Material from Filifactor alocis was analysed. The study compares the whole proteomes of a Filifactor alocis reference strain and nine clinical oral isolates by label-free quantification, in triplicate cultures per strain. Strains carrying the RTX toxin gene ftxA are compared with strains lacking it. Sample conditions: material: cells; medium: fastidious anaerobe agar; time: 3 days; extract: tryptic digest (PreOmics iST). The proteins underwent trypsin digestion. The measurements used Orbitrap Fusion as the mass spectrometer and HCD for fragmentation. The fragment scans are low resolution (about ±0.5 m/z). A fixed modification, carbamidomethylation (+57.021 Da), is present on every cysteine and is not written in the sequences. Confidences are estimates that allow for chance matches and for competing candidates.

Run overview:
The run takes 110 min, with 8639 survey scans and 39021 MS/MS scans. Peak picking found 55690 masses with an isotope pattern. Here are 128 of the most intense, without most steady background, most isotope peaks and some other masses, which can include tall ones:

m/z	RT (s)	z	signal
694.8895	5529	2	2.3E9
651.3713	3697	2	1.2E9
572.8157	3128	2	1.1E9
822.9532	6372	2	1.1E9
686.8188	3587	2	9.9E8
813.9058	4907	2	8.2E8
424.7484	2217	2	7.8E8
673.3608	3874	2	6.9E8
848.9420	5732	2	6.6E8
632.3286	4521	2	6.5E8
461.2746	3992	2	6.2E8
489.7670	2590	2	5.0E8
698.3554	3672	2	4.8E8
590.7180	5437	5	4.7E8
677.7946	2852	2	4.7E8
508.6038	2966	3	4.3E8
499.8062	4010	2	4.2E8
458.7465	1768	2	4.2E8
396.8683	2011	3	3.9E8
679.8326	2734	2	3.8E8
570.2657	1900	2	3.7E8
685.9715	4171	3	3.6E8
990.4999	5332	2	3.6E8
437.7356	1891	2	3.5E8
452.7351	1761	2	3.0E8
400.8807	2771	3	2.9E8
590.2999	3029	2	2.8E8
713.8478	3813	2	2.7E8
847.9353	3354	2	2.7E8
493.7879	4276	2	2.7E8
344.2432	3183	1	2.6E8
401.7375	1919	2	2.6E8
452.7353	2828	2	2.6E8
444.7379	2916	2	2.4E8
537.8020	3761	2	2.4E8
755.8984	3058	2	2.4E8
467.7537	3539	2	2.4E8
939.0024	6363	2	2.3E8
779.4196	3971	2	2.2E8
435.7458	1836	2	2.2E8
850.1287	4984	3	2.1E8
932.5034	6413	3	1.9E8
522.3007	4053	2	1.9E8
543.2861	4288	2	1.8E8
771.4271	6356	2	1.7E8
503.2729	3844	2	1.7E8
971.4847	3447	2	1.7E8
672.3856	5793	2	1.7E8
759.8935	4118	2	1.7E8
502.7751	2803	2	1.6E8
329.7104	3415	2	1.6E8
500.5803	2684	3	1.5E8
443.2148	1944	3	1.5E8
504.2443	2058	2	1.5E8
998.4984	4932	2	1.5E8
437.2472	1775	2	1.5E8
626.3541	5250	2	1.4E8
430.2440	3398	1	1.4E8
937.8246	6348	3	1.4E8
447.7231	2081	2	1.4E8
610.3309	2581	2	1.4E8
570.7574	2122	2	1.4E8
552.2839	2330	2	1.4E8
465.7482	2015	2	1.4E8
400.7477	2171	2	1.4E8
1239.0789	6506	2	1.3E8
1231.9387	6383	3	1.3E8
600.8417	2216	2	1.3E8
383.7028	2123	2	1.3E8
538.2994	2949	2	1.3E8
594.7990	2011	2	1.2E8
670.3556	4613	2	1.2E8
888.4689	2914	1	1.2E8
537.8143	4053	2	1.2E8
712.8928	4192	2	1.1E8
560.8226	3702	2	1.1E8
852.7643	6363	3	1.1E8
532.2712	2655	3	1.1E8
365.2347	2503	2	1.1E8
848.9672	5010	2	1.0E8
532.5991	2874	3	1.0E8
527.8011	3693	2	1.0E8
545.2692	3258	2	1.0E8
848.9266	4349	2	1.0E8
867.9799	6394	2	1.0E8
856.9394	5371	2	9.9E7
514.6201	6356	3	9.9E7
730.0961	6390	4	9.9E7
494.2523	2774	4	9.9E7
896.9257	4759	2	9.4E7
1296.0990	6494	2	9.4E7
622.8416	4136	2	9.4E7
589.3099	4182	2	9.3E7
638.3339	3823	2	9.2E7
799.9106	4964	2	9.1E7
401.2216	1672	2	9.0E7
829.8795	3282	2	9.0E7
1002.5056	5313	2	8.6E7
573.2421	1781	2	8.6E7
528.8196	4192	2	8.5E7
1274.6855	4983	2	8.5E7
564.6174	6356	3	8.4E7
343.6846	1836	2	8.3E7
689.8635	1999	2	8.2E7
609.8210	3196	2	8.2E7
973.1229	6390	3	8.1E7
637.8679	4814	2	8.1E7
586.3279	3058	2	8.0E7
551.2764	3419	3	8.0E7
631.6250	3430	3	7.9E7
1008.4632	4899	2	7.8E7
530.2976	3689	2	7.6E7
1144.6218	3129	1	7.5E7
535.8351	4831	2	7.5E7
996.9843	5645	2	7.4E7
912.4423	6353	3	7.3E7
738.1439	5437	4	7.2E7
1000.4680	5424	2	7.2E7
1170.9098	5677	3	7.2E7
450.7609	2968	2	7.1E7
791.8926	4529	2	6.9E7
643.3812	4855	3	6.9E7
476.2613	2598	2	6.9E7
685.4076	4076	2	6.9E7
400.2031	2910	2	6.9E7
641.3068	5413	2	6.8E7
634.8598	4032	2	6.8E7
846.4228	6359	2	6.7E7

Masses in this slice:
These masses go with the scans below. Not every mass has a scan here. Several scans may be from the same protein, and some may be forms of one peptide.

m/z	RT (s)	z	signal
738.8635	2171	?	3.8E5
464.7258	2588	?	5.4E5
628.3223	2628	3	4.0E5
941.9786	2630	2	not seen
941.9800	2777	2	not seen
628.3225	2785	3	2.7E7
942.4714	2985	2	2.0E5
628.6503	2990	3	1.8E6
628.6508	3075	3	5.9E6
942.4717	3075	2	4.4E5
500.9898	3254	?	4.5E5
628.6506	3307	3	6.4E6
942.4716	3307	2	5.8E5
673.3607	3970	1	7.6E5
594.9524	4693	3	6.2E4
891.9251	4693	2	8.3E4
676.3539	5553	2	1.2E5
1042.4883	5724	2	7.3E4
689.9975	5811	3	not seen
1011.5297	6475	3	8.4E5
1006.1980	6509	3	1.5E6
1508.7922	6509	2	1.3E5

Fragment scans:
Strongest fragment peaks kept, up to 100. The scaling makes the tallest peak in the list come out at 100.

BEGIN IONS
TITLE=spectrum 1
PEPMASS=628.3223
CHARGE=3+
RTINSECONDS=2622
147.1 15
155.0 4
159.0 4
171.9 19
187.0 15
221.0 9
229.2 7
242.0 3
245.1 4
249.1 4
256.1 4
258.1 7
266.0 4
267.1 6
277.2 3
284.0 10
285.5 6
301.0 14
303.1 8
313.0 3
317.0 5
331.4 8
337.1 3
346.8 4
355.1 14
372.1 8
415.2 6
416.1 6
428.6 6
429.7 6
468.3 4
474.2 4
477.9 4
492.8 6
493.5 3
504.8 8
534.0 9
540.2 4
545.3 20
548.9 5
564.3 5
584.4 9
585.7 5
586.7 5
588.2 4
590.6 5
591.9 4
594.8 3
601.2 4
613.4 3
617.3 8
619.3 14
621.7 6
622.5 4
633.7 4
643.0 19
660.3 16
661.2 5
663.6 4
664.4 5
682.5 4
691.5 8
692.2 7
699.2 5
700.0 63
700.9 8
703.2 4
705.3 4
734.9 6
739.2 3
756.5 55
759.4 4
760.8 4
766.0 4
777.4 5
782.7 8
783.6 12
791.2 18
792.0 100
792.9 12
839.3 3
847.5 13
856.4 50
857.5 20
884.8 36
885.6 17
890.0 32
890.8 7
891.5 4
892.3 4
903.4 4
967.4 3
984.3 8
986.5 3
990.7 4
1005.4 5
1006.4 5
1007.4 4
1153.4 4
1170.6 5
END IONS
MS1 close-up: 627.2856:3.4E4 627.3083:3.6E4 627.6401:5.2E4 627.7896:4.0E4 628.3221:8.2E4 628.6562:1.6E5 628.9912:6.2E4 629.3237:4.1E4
Annotation: 147.1 y1 | 155.0 b2-NH3 | 171.9 b2 | 284.0 b3-NH3 | 301.0 b3 | 303.1 y3 | 355.1 b4-NH3 | 372.1 b4 | 416.1 y4 | 492.8 y9^2 | 504.8 y14^3 | 545.3 y5 | 643.0 y12^2 | 660.3 y6 | 661.2 y6+i | 700.0 y13^2 | 756.5 y14^2 | 759.4 y7 | 791.2 b15^2 | 792.0 y15^2 | 847.5 y16-H2O^2 | 856.4 y8 | 857.5 y8+i | 884.8 y17^2 | 1170.6 y11
Peptide call: NGEAINNGEKPVDELGVK (very high)

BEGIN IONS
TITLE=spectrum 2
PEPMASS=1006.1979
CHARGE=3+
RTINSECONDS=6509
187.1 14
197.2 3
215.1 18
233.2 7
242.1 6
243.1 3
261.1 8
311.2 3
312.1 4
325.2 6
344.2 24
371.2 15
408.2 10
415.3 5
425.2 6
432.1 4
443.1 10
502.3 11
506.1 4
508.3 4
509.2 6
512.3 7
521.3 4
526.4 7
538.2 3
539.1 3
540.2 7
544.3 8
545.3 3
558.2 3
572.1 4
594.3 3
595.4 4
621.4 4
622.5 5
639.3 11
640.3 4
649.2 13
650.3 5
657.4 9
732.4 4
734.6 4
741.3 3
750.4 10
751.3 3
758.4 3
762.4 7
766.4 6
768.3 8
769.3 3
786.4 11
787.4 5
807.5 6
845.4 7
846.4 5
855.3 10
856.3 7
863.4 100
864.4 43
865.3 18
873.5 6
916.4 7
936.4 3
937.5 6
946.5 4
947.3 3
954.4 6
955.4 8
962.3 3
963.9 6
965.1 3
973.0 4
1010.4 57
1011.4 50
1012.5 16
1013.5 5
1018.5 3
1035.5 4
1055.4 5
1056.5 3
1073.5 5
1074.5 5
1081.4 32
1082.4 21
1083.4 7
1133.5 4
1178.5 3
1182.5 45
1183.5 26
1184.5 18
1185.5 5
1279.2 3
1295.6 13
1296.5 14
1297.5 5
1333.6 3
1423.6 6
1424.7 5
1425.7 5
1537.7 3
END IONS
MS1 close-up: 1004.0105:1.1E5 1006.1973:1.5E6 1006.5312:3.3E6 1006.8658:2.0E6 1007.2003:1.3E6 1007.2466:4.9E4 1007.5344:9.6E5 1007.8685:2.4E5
Annotation: 187.1 a2 | 215.1 b2 | 344.2 b3 | 371.2 y3 | 425.2 b4-H2O | 443.1 b4 | 502.3 y4 | 544.3 b5 | 545.3 b5+i | 639.3 b6-H2O | 640.3 b6-H2O+i | 657.4 b6 | 758.4 a7 | 766.4 y6 | 768.3 b7-H2O | 769.3 b7-H2O+i | 786.4 b7 | 787.4 b7+i | 855.3 b8-H2O | 856.3 b8-H2O+i | 863.4 y7 | 864.4 y7+i | 873.5 b8 | 954.4 b9-H2O | 1010.4 y8 | 1055.4 b10-H2O | 1056.5 b10-H2O+i | 1073.5 b10 | 1081.4 y9 | 1082.4 y9+i | 1182.5 y10 | 1183.5 y10+i | 1295.6 y11 | 1333.6 b12 | 1423.6 y12 | 1424.7 y12+i
Peptide call: TLEVTLESVTPYFLQLTAFPTYMPVR (very high)

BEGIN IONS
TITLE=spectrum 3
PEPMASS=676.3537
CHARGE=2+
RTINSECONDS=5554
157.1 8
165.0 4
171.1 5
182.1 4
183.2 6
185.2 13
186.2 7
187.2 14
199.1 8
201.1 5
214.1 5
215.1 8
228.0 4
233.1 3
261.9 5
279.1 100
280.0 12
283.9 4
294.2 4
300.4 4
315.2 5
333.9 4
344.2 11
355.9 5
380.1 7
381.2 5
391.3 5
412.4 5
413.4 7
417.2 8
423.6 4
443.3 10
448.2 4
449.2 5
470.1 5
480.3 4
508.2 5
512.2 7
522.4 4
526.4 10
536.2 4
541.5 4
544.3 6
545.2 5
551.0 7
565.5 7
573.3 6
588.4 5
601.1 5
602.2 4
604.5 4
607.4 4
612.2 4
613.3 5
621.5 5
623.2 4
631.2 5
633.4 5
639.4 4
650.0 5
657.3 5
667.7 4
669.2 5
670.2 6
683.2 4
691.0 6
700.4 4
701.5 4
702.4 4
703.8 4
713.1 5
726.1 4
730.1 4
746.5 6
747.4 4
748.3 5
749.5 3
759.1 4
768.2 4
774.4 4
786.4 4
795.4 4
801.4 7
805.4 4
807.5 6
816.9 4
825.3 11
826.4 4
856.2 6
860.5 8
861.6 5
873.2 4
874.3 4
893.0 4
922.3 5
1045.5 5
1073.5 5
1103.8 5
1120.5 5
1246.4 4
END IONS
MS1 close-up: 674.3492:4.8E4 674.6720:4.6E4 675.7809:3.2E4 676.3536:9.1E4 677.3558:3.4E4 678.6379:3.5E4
Against scan 2, this peptide measures about 1664.88 Da lighter. Recurring here: that scan's b2, b3, b4, b5, b6, b7 and b10.
Annotation: 182.1 y1 | 187.2 a2 | 215.1 b2 | 279.1 y2 | 344.2 b3 | 380.1 y3 | 443.3 b4 | 526.4 b5-H2O | 544.3 b5 | 639.4 b6-H2O | 657.3 b6 | 786.4 b7 | 1073.5 b10
Peptide call: TLEVTLESVTPY (very high)

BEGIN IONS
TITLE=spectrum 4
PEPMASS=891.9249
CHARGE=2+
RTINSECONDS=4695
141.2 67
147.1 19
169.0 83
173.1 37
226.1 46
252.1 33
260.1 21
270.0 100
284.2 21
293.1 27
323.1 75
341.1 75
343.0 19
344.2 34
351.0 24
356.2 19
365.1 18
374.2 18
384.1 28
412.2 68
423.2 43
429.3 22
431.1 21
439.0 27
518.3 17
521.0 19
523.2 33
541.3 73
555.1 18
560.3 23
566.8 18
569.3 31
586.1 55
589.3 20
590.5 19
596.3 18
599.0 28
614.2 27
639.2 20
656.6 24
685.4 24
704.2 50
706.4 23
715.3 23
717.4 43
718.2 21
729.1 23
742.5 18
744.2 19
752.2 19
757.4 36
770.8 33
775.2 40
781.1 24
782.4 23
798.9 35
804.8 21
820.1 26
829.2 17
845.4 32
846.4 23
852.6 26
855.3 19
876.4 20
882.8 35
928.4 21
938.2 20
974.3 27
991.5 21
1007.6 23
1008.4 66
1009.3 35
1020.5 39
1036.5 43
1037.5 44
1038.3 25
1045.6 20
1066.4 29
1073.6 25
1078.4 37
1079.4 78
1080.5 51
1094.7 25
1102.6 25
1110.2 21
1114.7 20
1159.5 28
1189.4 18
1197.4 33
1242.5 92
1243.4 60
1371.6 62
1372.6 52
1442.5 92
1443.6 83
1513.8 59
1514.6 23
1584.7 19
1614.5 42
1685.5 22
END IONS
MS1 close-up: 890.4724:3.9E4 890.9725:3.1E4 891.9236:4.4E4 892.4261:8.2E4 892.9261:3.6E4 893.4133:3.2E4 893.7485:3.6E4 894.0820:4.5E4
Annotation: 141.2 a2 | 147.1 y1 | 169.0 b2 | 252.1 b3-H2O | 260.1 y2 | 270.0 b3 | 323.1 b4-H2O | 341.1 b4 | 384.1 a5 | 412.2 b5 | 423.2 y3 | 523.2 b6-H2O | 541.3 b6 | 586.1 y4 | 704.2 b7 | 717.4 y5 | 718.2 y5+i | 757.4 y12^2 or b8-H2O | 775.2 b8 | 845.4 y6 | 882.8 parent-H2O^2 | 1008.4 y7 | 1009.3 y7+i | 1066.4 b10 | 1079.4 y8 | 1080.5 y8+i | 1197.4 b11 | 1242.5 y9 | 1243.4 y9+i | 1371.6 y10 | 1372.6 y10+i | 1442.5 y11 | 1443.6 y11+i | 1513.8 y12 | 1514.6 y12+i | 1614.5 y13
Peptide call: PATAAEYAYQMYYLK (very high)

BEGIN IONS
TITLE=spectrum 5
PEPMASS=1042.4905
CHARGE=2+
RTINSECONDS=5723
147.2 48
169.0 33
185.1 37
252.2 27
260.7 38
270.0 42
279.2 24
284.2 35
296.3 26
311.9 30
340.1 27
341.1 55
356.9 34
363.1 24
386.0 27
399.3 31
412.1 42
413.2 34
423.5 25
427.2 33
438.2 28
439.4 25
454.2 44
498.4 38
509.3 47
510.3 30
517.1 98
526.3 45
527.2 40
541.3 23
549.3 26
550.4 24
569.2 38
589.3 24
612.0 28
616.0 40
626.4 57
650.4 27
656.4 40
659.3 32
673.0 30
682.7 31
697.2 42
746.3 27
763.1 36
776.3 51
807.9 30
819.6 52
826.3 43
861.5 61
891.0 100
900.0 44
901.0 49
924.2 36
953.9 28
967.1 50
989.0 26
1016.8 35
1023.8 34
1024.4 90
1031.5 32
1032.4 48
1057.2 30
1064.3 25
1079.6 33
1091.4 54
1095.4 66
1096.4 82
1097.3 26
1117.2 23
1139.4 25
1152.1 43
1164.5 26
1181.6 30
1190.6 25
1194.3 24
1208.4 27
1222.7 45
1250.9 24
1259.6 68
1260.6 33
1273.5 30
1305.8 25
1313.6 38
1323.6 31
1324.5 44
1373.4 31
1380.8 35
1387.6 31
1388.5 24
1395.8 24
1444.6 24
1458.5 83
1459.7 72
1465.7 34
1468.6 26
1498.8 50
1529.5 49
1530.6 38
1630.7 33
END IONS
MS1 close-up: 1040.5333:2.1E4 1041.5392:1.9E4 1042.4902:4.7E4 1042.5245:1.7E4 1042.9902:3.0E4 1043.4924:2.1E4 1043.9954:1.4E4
Annotation: 147.2 y1 | 454.2 b5 | 626.4 b7 | 697.2 b8 | 826.3 b9 | 861.5 y6 | 900.0 y15^2 | 1024.4 y7 | 1095.4 y8 | 1387.6 y10 | 1388.5 y10+i | 1458.5 y11 | 1459.7 y11+i | 1498.8 b14 | 1529.5 y12 | 1530.6 y12+i | 1630.7 y13
Peptide call: AVDPATAAEYAYQM(+15.99)YYLK (very high)

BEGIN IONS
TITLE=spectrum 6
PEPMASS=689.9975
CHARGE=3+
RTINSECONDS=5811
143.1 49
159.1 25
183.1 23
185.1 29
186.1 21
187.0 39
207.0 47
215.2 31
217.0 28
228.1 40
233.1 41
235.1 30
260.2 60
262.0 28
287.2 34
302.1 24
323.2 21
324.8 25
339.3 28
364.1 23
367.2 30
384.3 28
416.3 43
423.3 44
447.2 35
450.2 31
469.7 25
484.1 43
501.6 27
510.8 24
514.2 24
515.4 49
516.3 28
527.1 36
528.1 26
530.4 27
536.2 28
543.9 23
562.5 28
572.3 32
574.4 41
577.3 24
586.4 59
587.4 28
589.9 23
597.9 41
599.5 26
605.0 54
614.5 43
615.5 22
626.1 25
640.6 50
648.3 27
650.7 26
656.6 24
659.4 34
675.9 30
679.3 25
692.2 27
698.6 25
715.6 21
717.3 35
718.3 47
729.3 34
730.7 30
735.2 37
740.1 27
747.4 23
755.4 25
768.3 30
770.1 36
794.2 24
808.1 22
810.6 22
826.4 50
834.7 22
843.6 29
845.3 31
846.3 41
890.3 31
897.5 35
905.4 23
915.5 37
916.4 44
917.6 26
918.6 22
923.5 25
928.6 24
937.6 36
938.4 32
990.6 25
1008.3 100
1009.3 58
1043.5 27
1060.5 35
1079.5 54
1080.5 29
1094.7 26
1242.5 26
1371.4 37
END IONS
Relative to scan 5, the neutral mass is about 16.00 Da lighter. The peaks in common include that scan's b9. Moved by the same mass: scan 5's y6 to 845.3, y8 to 1079.5.
Annotation: 143.1 a2 | 260.2 y2 | 423.3 y3 | 586.4 y4 | 587.4 y4+i | 679.3 b8-H2O | 717.3 y5 | 808.1 y13^2 | 826.4 b9 | 843.6 y14^2 | 845.3 y6 | 905.4 b16^2 | 1060.5 b11 | 1079.5 y8 | 1080.5 y8+i | 1242.5 y9
Peptide call: AVDPATAAEYAYQMYYLK (very high)

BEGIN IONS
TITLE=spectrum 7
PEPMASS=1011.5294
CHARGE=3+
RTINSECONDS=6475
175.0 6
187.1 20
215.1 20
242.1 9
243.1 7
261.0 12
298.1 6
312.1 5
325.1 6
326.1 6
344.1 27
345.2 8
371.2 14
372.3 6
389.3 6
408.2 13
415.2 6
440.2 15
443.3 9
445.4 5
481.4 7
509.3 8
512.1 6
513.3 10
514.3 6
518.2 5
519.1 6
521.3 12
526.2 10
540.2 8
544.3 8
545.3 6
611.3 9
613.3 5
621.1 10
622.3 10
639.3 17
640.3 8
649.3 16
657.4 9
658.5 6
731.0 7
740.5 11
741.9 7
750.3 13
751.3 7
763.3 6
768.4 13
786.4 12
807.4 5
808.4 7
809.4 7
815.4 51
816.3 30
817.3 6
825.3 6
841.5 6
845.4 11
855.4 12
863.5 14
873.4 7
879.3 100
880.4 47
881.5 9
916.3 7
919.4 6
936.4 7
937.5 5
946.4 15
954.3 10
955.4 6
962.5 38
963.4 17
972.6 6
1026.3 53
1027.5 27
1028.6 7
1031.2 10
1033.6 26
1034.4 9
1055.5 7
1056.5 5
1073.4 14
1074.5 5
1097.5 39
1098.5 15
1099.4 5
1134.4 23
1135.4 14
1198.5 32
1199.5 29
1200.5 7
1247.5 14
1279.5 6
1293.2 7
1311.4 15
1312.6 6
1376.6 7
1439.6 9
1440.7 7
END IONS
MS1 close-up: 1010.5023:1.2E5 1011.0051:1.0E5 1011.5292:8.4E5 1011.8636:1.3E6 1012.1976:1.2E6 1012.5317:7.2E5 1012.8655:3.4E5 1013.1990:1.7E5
Compared with scan 2, the neutral mass is about 15.99 Da heavier. The peaks in common include that scan's b3, b4, b5, b6, b7, b8, b10 and y3. Shifted by that mass: scan 2's y4 to 518.2, y7 to 879.3, y8 to 1026.3, y9 to 1097.5, y10 to 1198.5.
Annotation: 175.0 y1 | 187.1 a2 | 215.1 b2 | 326.1 b3-H2O | 344.1 b3 | 371.2 y3 | 440.2 y7^2 | 443.3 b4 | 518.2 y4 | 526.2 b5-H2O | 544.3 b5 | 639.3 b6-H2O | 640.3 b6-H2O+i | 657.4 b6 | 786.4 b7 | 845.4 a8 | 855.4 b8-H2O | 873.4 b8 | 879.3 y7 | 880.4 y7+i | 954.3 b9-H2O | 955.4 b9-H2O+i | 972.6 b9 | 1026.3 y8 | 1027.5 y8+i | 1031.2 y17^2 | 1055.5 b10-H2O | 1056.5 b10-H2O+i | 1073.4 b10 | 1074.5 b10+i | 1097.5 y9 | 1098.5 y9+i | 1198.5 y10 | 1199.5 y10+i | 1311.4 y11 | 1312.6 y11+i | 1439.6 y12 | 1440.7 y12+i
Peptide call: TLEVTLESVTPYFLQLTAFPTYM(+15.99)PVR (very high)

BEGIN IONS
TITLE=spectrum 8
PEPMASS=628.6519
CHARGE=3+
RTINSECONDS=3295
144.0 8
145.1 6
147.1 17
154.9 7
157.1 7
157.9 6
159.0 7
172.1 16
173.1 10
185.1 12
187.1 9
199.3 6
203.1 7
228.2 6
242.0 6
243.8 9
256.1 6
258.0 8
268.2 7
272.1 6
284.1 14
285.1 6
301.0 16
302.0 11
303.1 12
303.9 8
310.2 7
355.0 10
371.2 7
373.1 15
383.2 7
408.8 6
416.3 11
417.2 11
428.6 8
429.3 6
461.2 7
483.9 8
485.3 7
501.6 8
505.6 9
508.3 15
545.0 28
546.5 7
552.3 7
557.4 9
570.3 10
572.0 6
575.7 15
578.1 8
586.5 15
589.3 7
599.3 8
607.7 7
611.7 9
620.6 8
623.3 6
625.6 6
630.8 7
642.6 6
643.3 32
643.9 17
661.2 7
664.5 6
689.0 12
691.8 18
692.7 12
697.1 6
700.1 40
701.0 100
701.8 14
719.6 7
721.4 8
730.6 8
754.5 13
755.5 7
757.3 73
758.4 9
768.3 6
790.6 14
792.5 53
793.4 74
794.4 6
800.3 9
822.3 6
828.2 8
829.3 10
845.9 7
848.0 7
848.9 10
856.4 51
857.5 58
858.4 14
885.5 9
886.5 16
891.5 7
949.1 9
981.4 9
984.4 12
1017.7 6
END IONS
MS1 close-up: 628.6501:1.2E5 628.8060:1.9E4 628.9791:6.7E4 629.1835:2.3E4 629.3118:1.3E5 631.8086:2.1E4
Against scan 1, this peptide measures about 0.99 Da heavier. Shared peaks include scan 1's b3, y1, y3, y4, y8, y12^2, y13^2 and y15^2.
Annotation: 144.0 a2 | 147.1 y1 | 154.9 b2-NH3 | 172.1 b2 | 284.1 b3-NH3 | 301.0 b3 | 303.1 y3 | 355.0 b4-NH3 | 416.3 y4 | 485.3 b5 | 557.4 y10^2 | 599.3 b6 | 643.3 y12^2 | 700.1 y13^2 | 757.3 y14^2 | 792.5 y15^2 | 856.4 y8 | 885.5 y17^2 | 984.4 y9
Peptide call: NGEAINN(+0.98)GEKPVDELGVK (moderate); alternatively NGEAIN(+0.98)NGEKPVDELGVK (very low)
Too few site-determining ions to place the modification firmly.

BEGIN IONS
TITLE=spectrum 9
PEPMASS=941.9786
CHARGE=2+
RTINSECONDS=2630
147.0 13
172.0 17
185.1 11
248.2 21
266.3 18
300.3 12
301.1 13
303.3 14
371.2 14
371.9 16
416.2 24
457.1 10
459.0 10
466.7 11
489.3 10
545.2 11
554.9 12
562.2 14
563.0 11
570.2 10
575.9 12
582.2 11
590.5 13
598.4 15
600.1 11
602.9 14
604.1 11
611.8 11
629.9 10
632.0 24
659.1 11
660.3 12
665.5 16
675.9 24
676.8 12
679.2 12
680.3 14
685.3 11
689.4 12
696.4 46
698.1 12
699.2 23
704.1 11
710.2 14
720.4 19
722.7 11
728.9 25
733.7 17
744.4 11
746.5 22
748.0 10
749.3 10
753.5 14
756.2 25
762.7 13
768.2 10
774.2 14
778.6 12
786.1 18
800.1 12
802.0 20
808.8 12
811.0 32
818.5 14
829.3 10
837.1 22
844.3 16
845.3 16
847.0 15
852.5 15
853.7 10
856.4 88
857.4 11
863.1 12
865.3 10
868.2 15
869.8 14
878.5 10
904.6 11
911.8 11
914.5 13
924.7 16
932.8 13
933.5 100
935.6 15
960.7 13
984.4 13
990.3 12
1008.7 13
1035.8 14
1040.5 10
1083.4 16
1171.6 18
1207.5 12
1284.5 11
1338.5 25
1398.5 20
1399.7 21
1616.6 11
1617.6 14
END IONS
The same neutral mass as scan 1, at another charge and at about the same time. Shared peaks include that scan's b2, b3, y1, y4, y5, y6 and y8.
Annotation: 147.0 y1 | 172.0 b2 | 301.1 b3 | 416.2 y4 | 457.1 a5 | 545.2 y5 | 582.2 b6-NH3 | 660.3 y6 | 685.3 a7 | 856.4 y8 | 857.4 y8+i | 932.8 parent-H2O^2 | 984.4 y9 | 1284.5 y12 | 1338.5 b13 | 1398.5 y13 | 1399.7 y13+i
Peptide call: NGEAINNGEKPVDELGVK (very high)

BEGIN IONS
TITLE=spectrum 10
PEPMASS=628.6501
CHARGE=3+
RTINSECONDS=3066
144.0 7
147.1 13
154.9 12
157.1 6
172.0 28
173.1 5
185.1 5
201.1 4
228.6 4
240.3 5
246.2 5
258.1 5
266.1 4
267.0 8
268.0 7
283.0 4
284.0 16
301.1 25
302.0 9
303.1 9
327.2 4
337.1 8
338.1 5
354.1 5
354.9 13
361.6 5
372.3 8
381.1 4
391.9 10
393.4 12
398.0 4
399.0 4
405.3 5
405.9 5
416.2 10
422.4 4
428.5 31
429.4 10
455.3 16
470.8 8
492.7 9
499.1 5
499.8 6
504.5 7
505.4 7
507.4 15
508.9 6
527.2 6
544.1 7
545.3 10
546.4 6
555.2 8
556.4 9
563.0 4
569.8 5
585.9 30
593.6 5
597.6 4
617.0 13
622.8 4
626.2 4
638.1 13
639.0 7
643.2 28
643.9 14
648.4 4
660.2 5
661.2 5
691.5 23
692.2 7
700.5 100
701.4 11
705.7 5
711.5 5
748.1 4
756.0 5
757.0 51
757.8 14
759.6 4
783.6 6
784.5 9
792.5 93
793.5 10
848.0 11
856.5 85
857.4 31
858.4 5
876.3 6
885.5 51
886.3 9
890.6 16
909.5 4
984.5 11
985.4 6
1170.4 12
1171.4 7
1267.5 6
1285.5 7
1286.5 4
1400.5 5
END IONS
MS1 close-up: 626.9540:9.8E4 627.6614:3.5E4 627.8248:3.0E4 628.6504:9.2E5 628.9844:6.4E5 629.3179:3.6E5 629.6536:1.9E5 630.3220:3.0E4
Relative to scan 1, this peptide measures about 0.98 Da heavier. Shared peaks include that scan's y3, y4, y5, y8, y9^2, y13^2, y14^2 and y15^2.
Annotation: 144.0 a2 | 147.1 y1 | 154.9 b2-NH3 | 172.0 b2 | 246.2 y2 | 283.0 b3-H2O | 284.0 b3-NH3 | 301.1 b3 | 303.1 y3 | 354.1 b4-H2O | 416.2 y4 | 492.7 y9^2 | 545.3 y5 | 585.9 y11^2 | 691.5 y13-H2O^2 | 700.5 y13^2 | 757.0 y14^2 | 792.5 y15^2 | 848.0 y16-H2O^2 | 856.5 y8 | 857.4 y8+i | 885.5 y17^2 | 984.5 y9 | 985.4 y9+i
Peptide call: NGEAINN(+0.98)GEKPVDELGVK (high); alternatively NGEAIN(+0.98)NGEKPVDELGVK (very low)
Too few site-determining ions to place the modification firmly.

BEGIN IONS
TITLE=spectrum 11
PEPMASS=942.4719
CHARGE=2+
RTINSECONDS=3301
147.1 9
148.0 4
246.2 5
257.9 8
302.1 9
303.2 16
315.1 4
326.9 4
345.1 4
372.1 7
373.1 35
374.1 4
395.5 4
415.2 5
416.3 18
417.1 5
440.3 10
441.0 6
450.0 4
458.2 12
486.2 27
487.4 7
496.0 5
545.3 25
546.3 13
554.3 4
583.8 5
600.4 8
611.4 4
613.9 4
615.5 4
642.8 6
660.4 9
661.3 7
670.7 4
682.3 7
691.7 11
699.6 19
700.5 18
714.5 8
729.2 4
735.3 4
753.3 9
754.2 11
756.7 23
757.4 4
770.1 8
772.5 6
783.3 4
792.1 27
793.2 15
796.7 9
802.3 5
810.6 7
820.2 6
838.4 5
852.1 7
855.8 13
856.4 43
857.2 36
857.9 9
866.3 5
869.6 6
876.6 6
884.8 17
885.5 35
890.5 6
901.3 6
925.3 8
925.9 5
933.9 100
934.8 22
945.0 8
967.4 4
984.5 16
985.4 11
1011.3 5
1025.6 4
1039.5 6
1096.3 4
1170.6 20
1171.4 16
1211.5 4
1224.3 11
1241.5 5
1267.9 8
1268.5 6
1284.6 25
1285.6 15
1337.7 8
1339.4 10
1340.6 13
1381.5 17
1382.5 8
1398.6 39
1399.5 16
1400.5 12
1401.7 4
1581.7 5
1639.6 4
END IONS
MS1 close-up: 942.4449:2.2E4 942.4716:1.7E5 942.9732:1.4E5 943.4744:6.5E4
Same neutral mass as scan 10, in a different charge state, but 4 min later. A modification may sit on another residue here, which would move the fragments between the two sites. Recurring here: scan 10's y2, y3, y4, y5, y8, y9, y14^2 and y15^2.
Annotation: 147.1 y1 | 246.2 y2 | 302.1 b3 | 303.2 y3 | 345.1 a4 | 373.1 b4 | 374.1 b4+i | 416.3 y4 | 458.2 a5 | 486.2 b5 | 487.4 b5+i | 545.3 y5 | 642.8 y12^2 | 660.4 y6 | 753.3 b8-H2O | 754.2 b8-NH3 | 756.7 y14^2 | 792.1 y15^2 | 838.4 y8-H2O | 856.4 y8 | 933.9 parent-H2O^2 | 984.5 y9 | 985.4 y9+i | 1170.6 y11 | 1171.4 y11+i | 1284.6 y12 | 1285.6 y12+i | 1398.6 y13 | 1399.5 y13+i | 1581.7 b15
Peptide call: N(+0.98)GEAINNGEKPVDELGVK (very high)

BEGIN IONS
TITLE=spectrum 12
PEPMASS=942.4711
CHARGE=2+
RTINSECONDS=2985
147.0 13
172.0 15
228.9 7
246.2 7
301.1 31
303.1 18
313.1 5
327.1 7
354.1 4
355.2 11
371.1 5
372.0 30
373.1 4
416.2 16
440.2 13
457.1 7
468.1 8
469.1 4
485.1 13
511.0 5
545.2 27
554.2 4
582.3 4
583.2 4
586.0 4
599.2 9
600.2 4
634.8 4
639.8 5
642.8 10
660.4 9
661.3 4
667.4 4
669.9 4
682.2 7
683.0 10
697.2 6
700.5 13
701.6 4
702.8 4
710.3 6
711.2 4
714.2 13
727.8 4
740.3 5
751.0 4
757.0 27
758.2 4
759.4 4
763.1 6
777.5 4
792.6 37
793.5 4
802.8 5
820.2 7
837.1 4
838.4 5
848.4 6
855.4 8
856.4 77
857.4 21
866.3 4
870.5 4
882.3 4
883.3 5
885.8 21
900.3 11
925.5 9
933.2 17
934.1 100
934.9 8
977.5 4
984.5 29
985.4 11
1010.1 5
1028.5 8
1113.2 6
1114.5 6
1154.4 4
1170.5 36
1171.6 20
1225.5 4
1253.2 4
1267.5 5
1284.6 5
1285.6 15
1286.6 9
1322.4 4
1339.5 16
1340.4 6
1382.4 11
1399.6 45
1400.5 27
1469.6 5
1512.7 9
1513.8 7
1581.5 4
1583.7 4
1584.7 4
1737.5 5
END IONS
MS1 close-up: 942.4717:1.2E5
The same neutral mass as scan 10, in a different charge state. Recurring here: that scan's y4, y5, y8, y9, y13^2, y14^2, y15^2 and y17^2.
Annotation: 147.0 y1 | 172.0 b2 | 246.2 y2 | 301.1 b3 | 303.1 y3 | 354.1 b4-H2O | 372.0 b4 | 373.1 b4+i | 416.2 y4 | 457.1 a5 | 468.1 b5-NH3 | 485.1 b5 | 545.2 y5 | 599.2 b6 | 600.2 b6+i | 660.4 y6 | 661.3 y6+i | 697.2 b7-NH3 | 700.5 y13^2 | 714.2 b7 | 757.0 y14^2 | 759.4 y7 | 792.6 y15^2 | 838.4 y8-H2O | 856.4 y8 | 857.4 y8+i | 882.3 b9-H2O | 883.3 b9-NH3 | 885.8 y17^2 | 900.3 b9 | 933.2 parent-H2O^2 | 984.5 y9 | 985.4 y9+i | 1028.5 b10 | 1170.5 y11 | 1171.6 y11+i | 1267.5 y12-H2O | 1285.6 y12 | 1286.6 y12+i | 1322.4 b13-NH3 | 1339.5 b13 | 1340.4 b13+i | 1399.6 y13 | 1400.5 y13+i | 1512.7 y14 | 1513.8 y14+i | 1581.5 b15 | 1583.7 y15 | 1584.7 y15+i
Peptide call: NGEAINN(+0.98)GEKPVDELGVK (moderate); alternatively NGEAIN(+0.98)NGEKPVDELGVK (very low)
Too few site-determining ions to place the modification firmly.

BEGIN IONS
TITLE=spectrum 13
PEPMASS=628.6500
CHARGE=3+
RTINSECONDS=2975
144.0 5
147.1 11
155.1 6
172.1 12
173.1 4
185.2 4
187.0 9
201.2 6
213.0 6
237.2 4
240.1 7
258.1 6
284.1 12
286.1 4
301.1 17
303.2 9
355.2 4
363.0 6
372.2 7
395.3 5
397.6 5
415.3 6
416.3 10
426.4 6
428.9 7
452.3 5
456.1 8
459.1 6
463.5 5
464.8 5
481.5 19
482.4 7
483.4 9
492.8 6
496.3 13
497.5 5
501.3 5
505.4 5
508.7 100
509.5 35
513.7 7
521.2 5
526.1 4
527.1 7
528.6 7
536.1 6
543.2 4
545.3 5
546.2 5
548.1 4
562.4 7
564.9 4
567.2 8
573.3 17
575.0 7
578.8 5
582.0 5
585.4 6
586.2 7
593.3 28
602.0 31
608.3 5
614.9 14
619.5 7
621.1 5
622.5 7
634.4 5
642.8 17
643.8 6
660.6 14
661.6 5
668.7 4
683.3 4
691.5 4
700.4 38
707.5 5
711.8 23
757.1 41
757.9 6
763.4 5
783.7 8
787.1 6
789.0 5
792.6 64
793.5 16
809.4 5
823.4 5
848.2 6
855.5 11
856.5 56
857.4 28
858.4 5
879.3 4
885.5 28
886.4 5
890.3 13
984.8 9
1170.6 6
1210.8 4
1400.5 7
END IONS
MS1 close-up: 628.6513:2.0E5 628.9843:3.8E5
Same precursor as scan 10, but 2 min earlier. A modification may sit on another residue here, which would move the fragments between the two sites. Recurring here: that scan's y4, y5, y8, y9^2, y13^2, y14^2, y15^2 and y17^2.
Annotation: 147.1 y1 | 155.1 b2-NH3 | 172.1 b2 | 284.1 b3-NH3 | 301.1 b3 | 303.2 y3 | 355.2 b4-NH3 | 372.2 b4 | 416.3 y4 | 492.8 y9^2 | 545.3 y5 | 642.8 y12^2 | 700.4 y13^2 | 757.1 y14^2 | 792.6 y15^2 | 856.5 y8 | 857.4 y8+i | 885.5 y17^2 | 1170.6 y11
Peptide call: NGEAIN(+0.98)NGEKPVDELGVK (low); alternatively NGEAINN(+0.98)GEKPVDELGVK (low)
Too few site-determining ions to place the modification firmly.

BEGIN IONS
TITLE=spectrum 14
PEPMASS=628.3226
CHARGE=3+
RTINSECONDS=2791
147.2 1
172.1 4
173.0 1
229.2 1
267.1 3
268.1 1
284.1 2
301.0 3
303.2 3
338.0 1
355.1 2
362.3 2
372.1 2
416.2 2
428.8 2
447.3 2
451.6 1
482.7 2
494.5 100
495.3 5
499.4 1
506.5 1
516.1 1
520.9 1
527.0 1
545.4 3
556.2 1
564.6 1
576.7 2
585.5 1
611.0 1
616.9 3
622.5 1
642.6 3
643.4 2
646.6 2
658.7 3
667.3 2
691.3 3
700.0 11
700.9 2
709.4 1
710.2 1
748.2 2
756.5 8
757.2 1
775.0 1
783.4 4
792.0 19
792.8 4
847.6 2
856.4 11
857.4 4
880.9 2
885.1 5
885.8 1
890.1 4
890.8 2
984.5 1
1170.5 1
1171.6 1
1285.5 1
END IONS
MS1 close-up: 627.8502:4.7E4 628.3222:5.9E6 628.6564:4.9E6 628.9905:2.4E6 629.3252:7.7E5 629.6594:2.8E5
Same precursor as scan 1, but 3 min later. Recurring here: scan 1's b3, y3, y5, y8, y13^2, y14^2, y15^2 and y17^2.
Annotation: 172.1 b2 | 284.1 b3-NH3 | 301.0 b3 | 303.2 y3 | 355.1 b4-NH3 | 545.4 y5 | 700.0 y13^2 | 756.5 y14^2 | 792.0 y15^2 | 847.6 y16-H2O^2 | 856.4 y8 | 857.4 y8+i | 885.1 y17^2
Peptide call: NGEAINNGEKPVDELGVK (very high)

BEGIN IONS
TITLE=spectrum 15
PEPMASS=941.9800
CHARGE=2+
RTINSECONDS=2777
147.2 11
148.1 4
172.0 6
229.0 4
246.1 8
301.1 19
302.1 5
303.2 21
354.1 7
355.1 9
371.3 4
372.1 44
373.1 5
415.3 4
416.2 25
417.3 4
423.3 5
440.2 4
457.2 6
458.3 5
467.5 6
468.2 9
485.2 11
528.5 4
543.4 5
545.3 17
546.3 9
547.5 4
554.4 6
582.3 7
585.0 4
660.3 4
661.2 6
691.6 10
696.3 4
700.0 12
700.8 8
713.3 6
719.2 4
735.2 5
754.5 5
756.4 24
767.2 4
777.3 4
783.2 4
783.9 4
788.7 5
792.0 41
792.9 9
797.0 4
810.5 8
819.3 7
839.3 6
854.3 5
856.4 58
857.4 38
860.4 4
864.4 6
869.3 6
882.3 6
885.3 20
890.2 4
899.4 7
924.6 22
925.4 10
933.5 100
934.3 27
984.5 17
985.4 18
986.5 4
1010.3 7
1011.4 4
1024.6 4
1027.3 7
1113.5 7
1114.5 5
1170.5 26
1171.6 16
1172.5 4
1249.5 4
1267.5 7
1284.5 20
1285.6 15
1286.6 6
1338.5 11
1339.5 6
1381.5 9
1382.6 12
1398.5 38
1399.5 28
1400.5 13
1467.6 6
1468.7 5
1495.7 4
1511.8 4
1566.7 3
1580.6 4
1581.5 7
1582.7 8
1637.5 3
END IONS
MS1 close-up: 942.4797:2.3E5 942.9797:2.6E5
Same neutral mass as scan 1, at another charge, but 3 min later. The peaks in common include that scan's y4, y5, y6, y8, y11, y13^2, y14^2 and y15^2.
Annotation: 147.2 y1 | 172.0 b2 | 229.0 y2-NH3 | 246.1 y2 | 301.1 b3 | 303.2 y3 | 354.1 b4-H2O | 355.1 b4-NH3 | 372.1 b4 | 373.1 b4+i | 416.2 y4 | 417.3 y4+i | 457.2 a5 | 468.2 b5-NH3 | 485.2 b5 | 545.3 y5 | 582.3 b6-NH3 | 660.3 y6 | 696.3 b7-NH3 | 700.0 y13^2 | 713.3 b7 | 756.4 y14^2 | 792.0 y15^2 | 839.3 y8-NH3 | 856.4 y8 | 857.4 y8+i | 882.3 b9-NH3 | 885.3 y17^2 | 899.4 b9 | 984.5 y9 | 1010.3 b10-NH3 | 1011.4 b10-NH3+i | 1027.3 b10 | 1113.5 y10 | 1114.5 y10+i | 1170.5 y11 | 1171.6 y11+i | 1284.5 y12 | 1285.6 y12+i | 1338.5 b13 | 1339.5 b13+i | 1398.5 y13 | 1399.5 y13+i | 1467.6 b14 | 1468.7 b14+i | 1511.8 y14 | 1580.6 b15 | 1582.7 y15
Peptide call: NGEAINNGEKPVDELGVK (very high)

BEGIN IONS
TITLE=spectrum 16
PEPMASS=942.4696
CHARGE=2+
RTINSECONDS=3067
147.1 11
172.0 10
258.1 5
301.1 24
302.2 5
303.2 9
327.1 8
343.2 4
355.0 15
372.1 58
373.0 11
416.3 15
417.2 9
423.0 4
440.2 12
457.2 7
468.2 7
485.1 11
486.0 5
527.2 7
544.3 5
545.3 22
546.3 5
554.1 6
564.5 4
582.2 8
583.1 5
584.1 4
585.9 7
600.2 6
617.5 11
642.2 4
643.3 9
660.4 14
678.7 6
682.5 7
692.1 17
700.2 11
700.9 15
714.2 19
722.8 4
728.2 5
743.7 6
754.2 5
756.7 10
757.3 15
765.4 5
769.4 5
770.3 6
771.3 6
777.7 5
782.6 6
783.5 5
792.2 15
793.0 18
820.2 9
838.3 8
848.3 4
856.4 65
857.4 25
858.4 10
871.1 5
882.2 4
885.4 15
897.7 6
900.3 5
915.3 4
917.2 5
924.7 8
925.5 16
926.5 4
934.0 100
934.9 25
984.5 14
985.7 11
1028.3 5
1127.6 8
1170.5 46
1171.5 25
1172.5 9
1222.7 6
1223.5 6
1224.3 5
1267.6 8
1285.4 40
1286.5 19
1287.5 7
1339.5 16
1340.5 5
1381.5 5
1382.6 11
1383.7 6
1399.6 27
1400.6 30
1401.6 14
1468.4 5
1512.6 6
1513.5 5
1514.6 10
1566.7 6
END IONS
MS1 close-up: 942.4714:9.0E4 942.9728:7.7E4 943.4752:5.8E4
The same neutral mass as scan 10, at another charge and at about the same time. Recurring here: that scan's y3, y4, y5, y8, y9, y11^2, y13^2 and y17^2.
Annotation: 147.1 y1 | 172.0 b2 | 301.1 b3 | 303.2 y3 | 355.0 b4-NH3 | 372.1 b4 | 373.0 b4+i | 416.3 y4 | 457.2 a5 | 468.2 b5-NH3 | 485.1 b5 | 486.0 b5+i | 527.2 y5-H2O | 545.3 y5 | 546.3 y5+i | 582.2 b6-NH3 | 585.9 y11^2 | 643.3 y6-NH3 or y12^2 | 660.4 y6 | 700.2 y13^2 | 714.2 b7 | 754.2 b8-NH3 | 838.3 y8-H2O | 856.4 y8 | 857.4 y8+i | 882.2 b9-H2O | 885.4 y17^2 | 900.3 b9 | 984.5 y9 | 1028.3 b10 | 1170.5 y11 | 1171.5 y11+i | 1267.6 y12-H2O | 1285.4 y12 | 1286.5 y12+i | 1339.5 b13 | 1340.5 b13+i | 1381.5 y13-H2O | 1382.6 y13-NH3 | 1383.7 y13-NH3+i | 1399.6 y13 | 1468.4 b14 | 1512.6 y14 | 1513.5 y14+i | 1566.7 y15-NH3
Peptide call: NGEAINN(+0.98)GEKPVDELGVK (high); alternatively NGEAIN(+0.98)NGEKPVDELGVK (very low)
Too few site-determining ions to place the modification firmly.

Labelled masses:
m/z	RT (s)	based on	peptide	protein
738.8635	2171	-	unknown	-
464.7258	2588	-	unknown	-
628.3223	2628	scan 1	NGEAINNGEKPVDELGVK	ABC transporter, substrate-binding protein, family 5 (D6GQ29)
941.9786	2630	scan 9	NGEAINNGEKPVDELGVK	ABC transporter, substrate-binding protein, family 5 (D6GQ29)
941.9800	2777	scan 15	NGEAINNGEKPVDELGVK	ABC transporter, substrate-binding protein, family 5 (D6GQ29)
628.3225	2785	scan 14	NGEAINNGEKPVDELGVK	ABC transporter, substrate-binding protein, family 5 (D6GQ29)
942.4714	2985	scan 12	NGEAINN(+0.98)GEKPVDELGVK (site uncertain)	ABC transporter, substrate-binding protein, family 5 (D6GQ29)
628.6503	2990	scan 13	NGEAIN(+0.98)NGEKPVDELGVK (site uncertain)	ABC transporter, substrate-binding protein, family 5 (D6GQ29)
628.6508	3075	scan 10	NGEAINN(+0.98)GEKPVDELGVK (site uncertain)	ABC transporter, substrate-binding protein, family 5 (D6GQ29)
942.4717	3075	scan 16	NGEAINN(+0.98)GEKPVDELGVK (site uncertain)	ABC transporter, substrate-binding protein, family 5 (D6GQ29)
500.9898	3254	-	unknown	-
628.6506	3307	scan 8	NGEAINN(+0.98)GEKPVDELGVK (uncertain)	ABC transporter, substrate-binding protein, family 5 (D6GQ29), if the peptide is right
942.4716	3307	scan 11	N(+0.98)GEAINNGEKPVDELGVK	ABC transporter, substrate-binding protein, family 5 (D6GQ29)
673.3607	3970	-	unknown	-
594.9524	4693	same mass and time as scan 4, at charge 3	PATAAEYAYQMYYLK	ABC transporter, substrate-binding protein, family 5 (D6GQ29)
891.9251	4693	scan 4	PATAAEYAYQMYYLK	ABC transporter, substrate-binding protein, family 5 (D6GQ29)
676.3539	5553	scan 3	TLEVTLESVTPY	ABC transporter, substrate-binding protein, family 5 (D6GQ29)
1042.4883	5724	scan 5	AVDPATAAEYAYQM(+15.99)YYLK	ABC transporter, substrate-binding protein, family 5 (D6GQ29)
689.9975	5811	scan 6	AVDPATAAEYAYQMYYLK	ABC transporter, substrate-binding protein, family 5 (D6GQ29)
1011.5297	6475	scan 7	TLEVTLESVTPYFLQLTAFPTYM(+15.99)PVR	ABC transporter, substrate-binding protein, family 5 (D6GQ29)
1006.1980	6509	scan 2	TLEVTLESVTPYFLQLTAFPTYMPVR	ABC transporter, substrate-binding protein, family 5 (D6GQ29)
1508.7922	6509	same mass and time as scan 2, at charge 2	TLEVTLESVTPYFLQLTAFPTYMPVR	ABC transporter, substrate-binding protein, family 5 (D6GQ29)

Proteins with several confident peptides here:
- Scans 1, 2, 3, 4, 5, 6, 7, 9, 10, 11, 12, 13, 14, 15 and 16: 5 peptides of ABC transporter, substrate-binding protein, family 5 (HMPREF0389_00804, D6GQ29). These scans cover residues 124-159 and 165-190 of its 543 residues. Scan 8 may belong here too.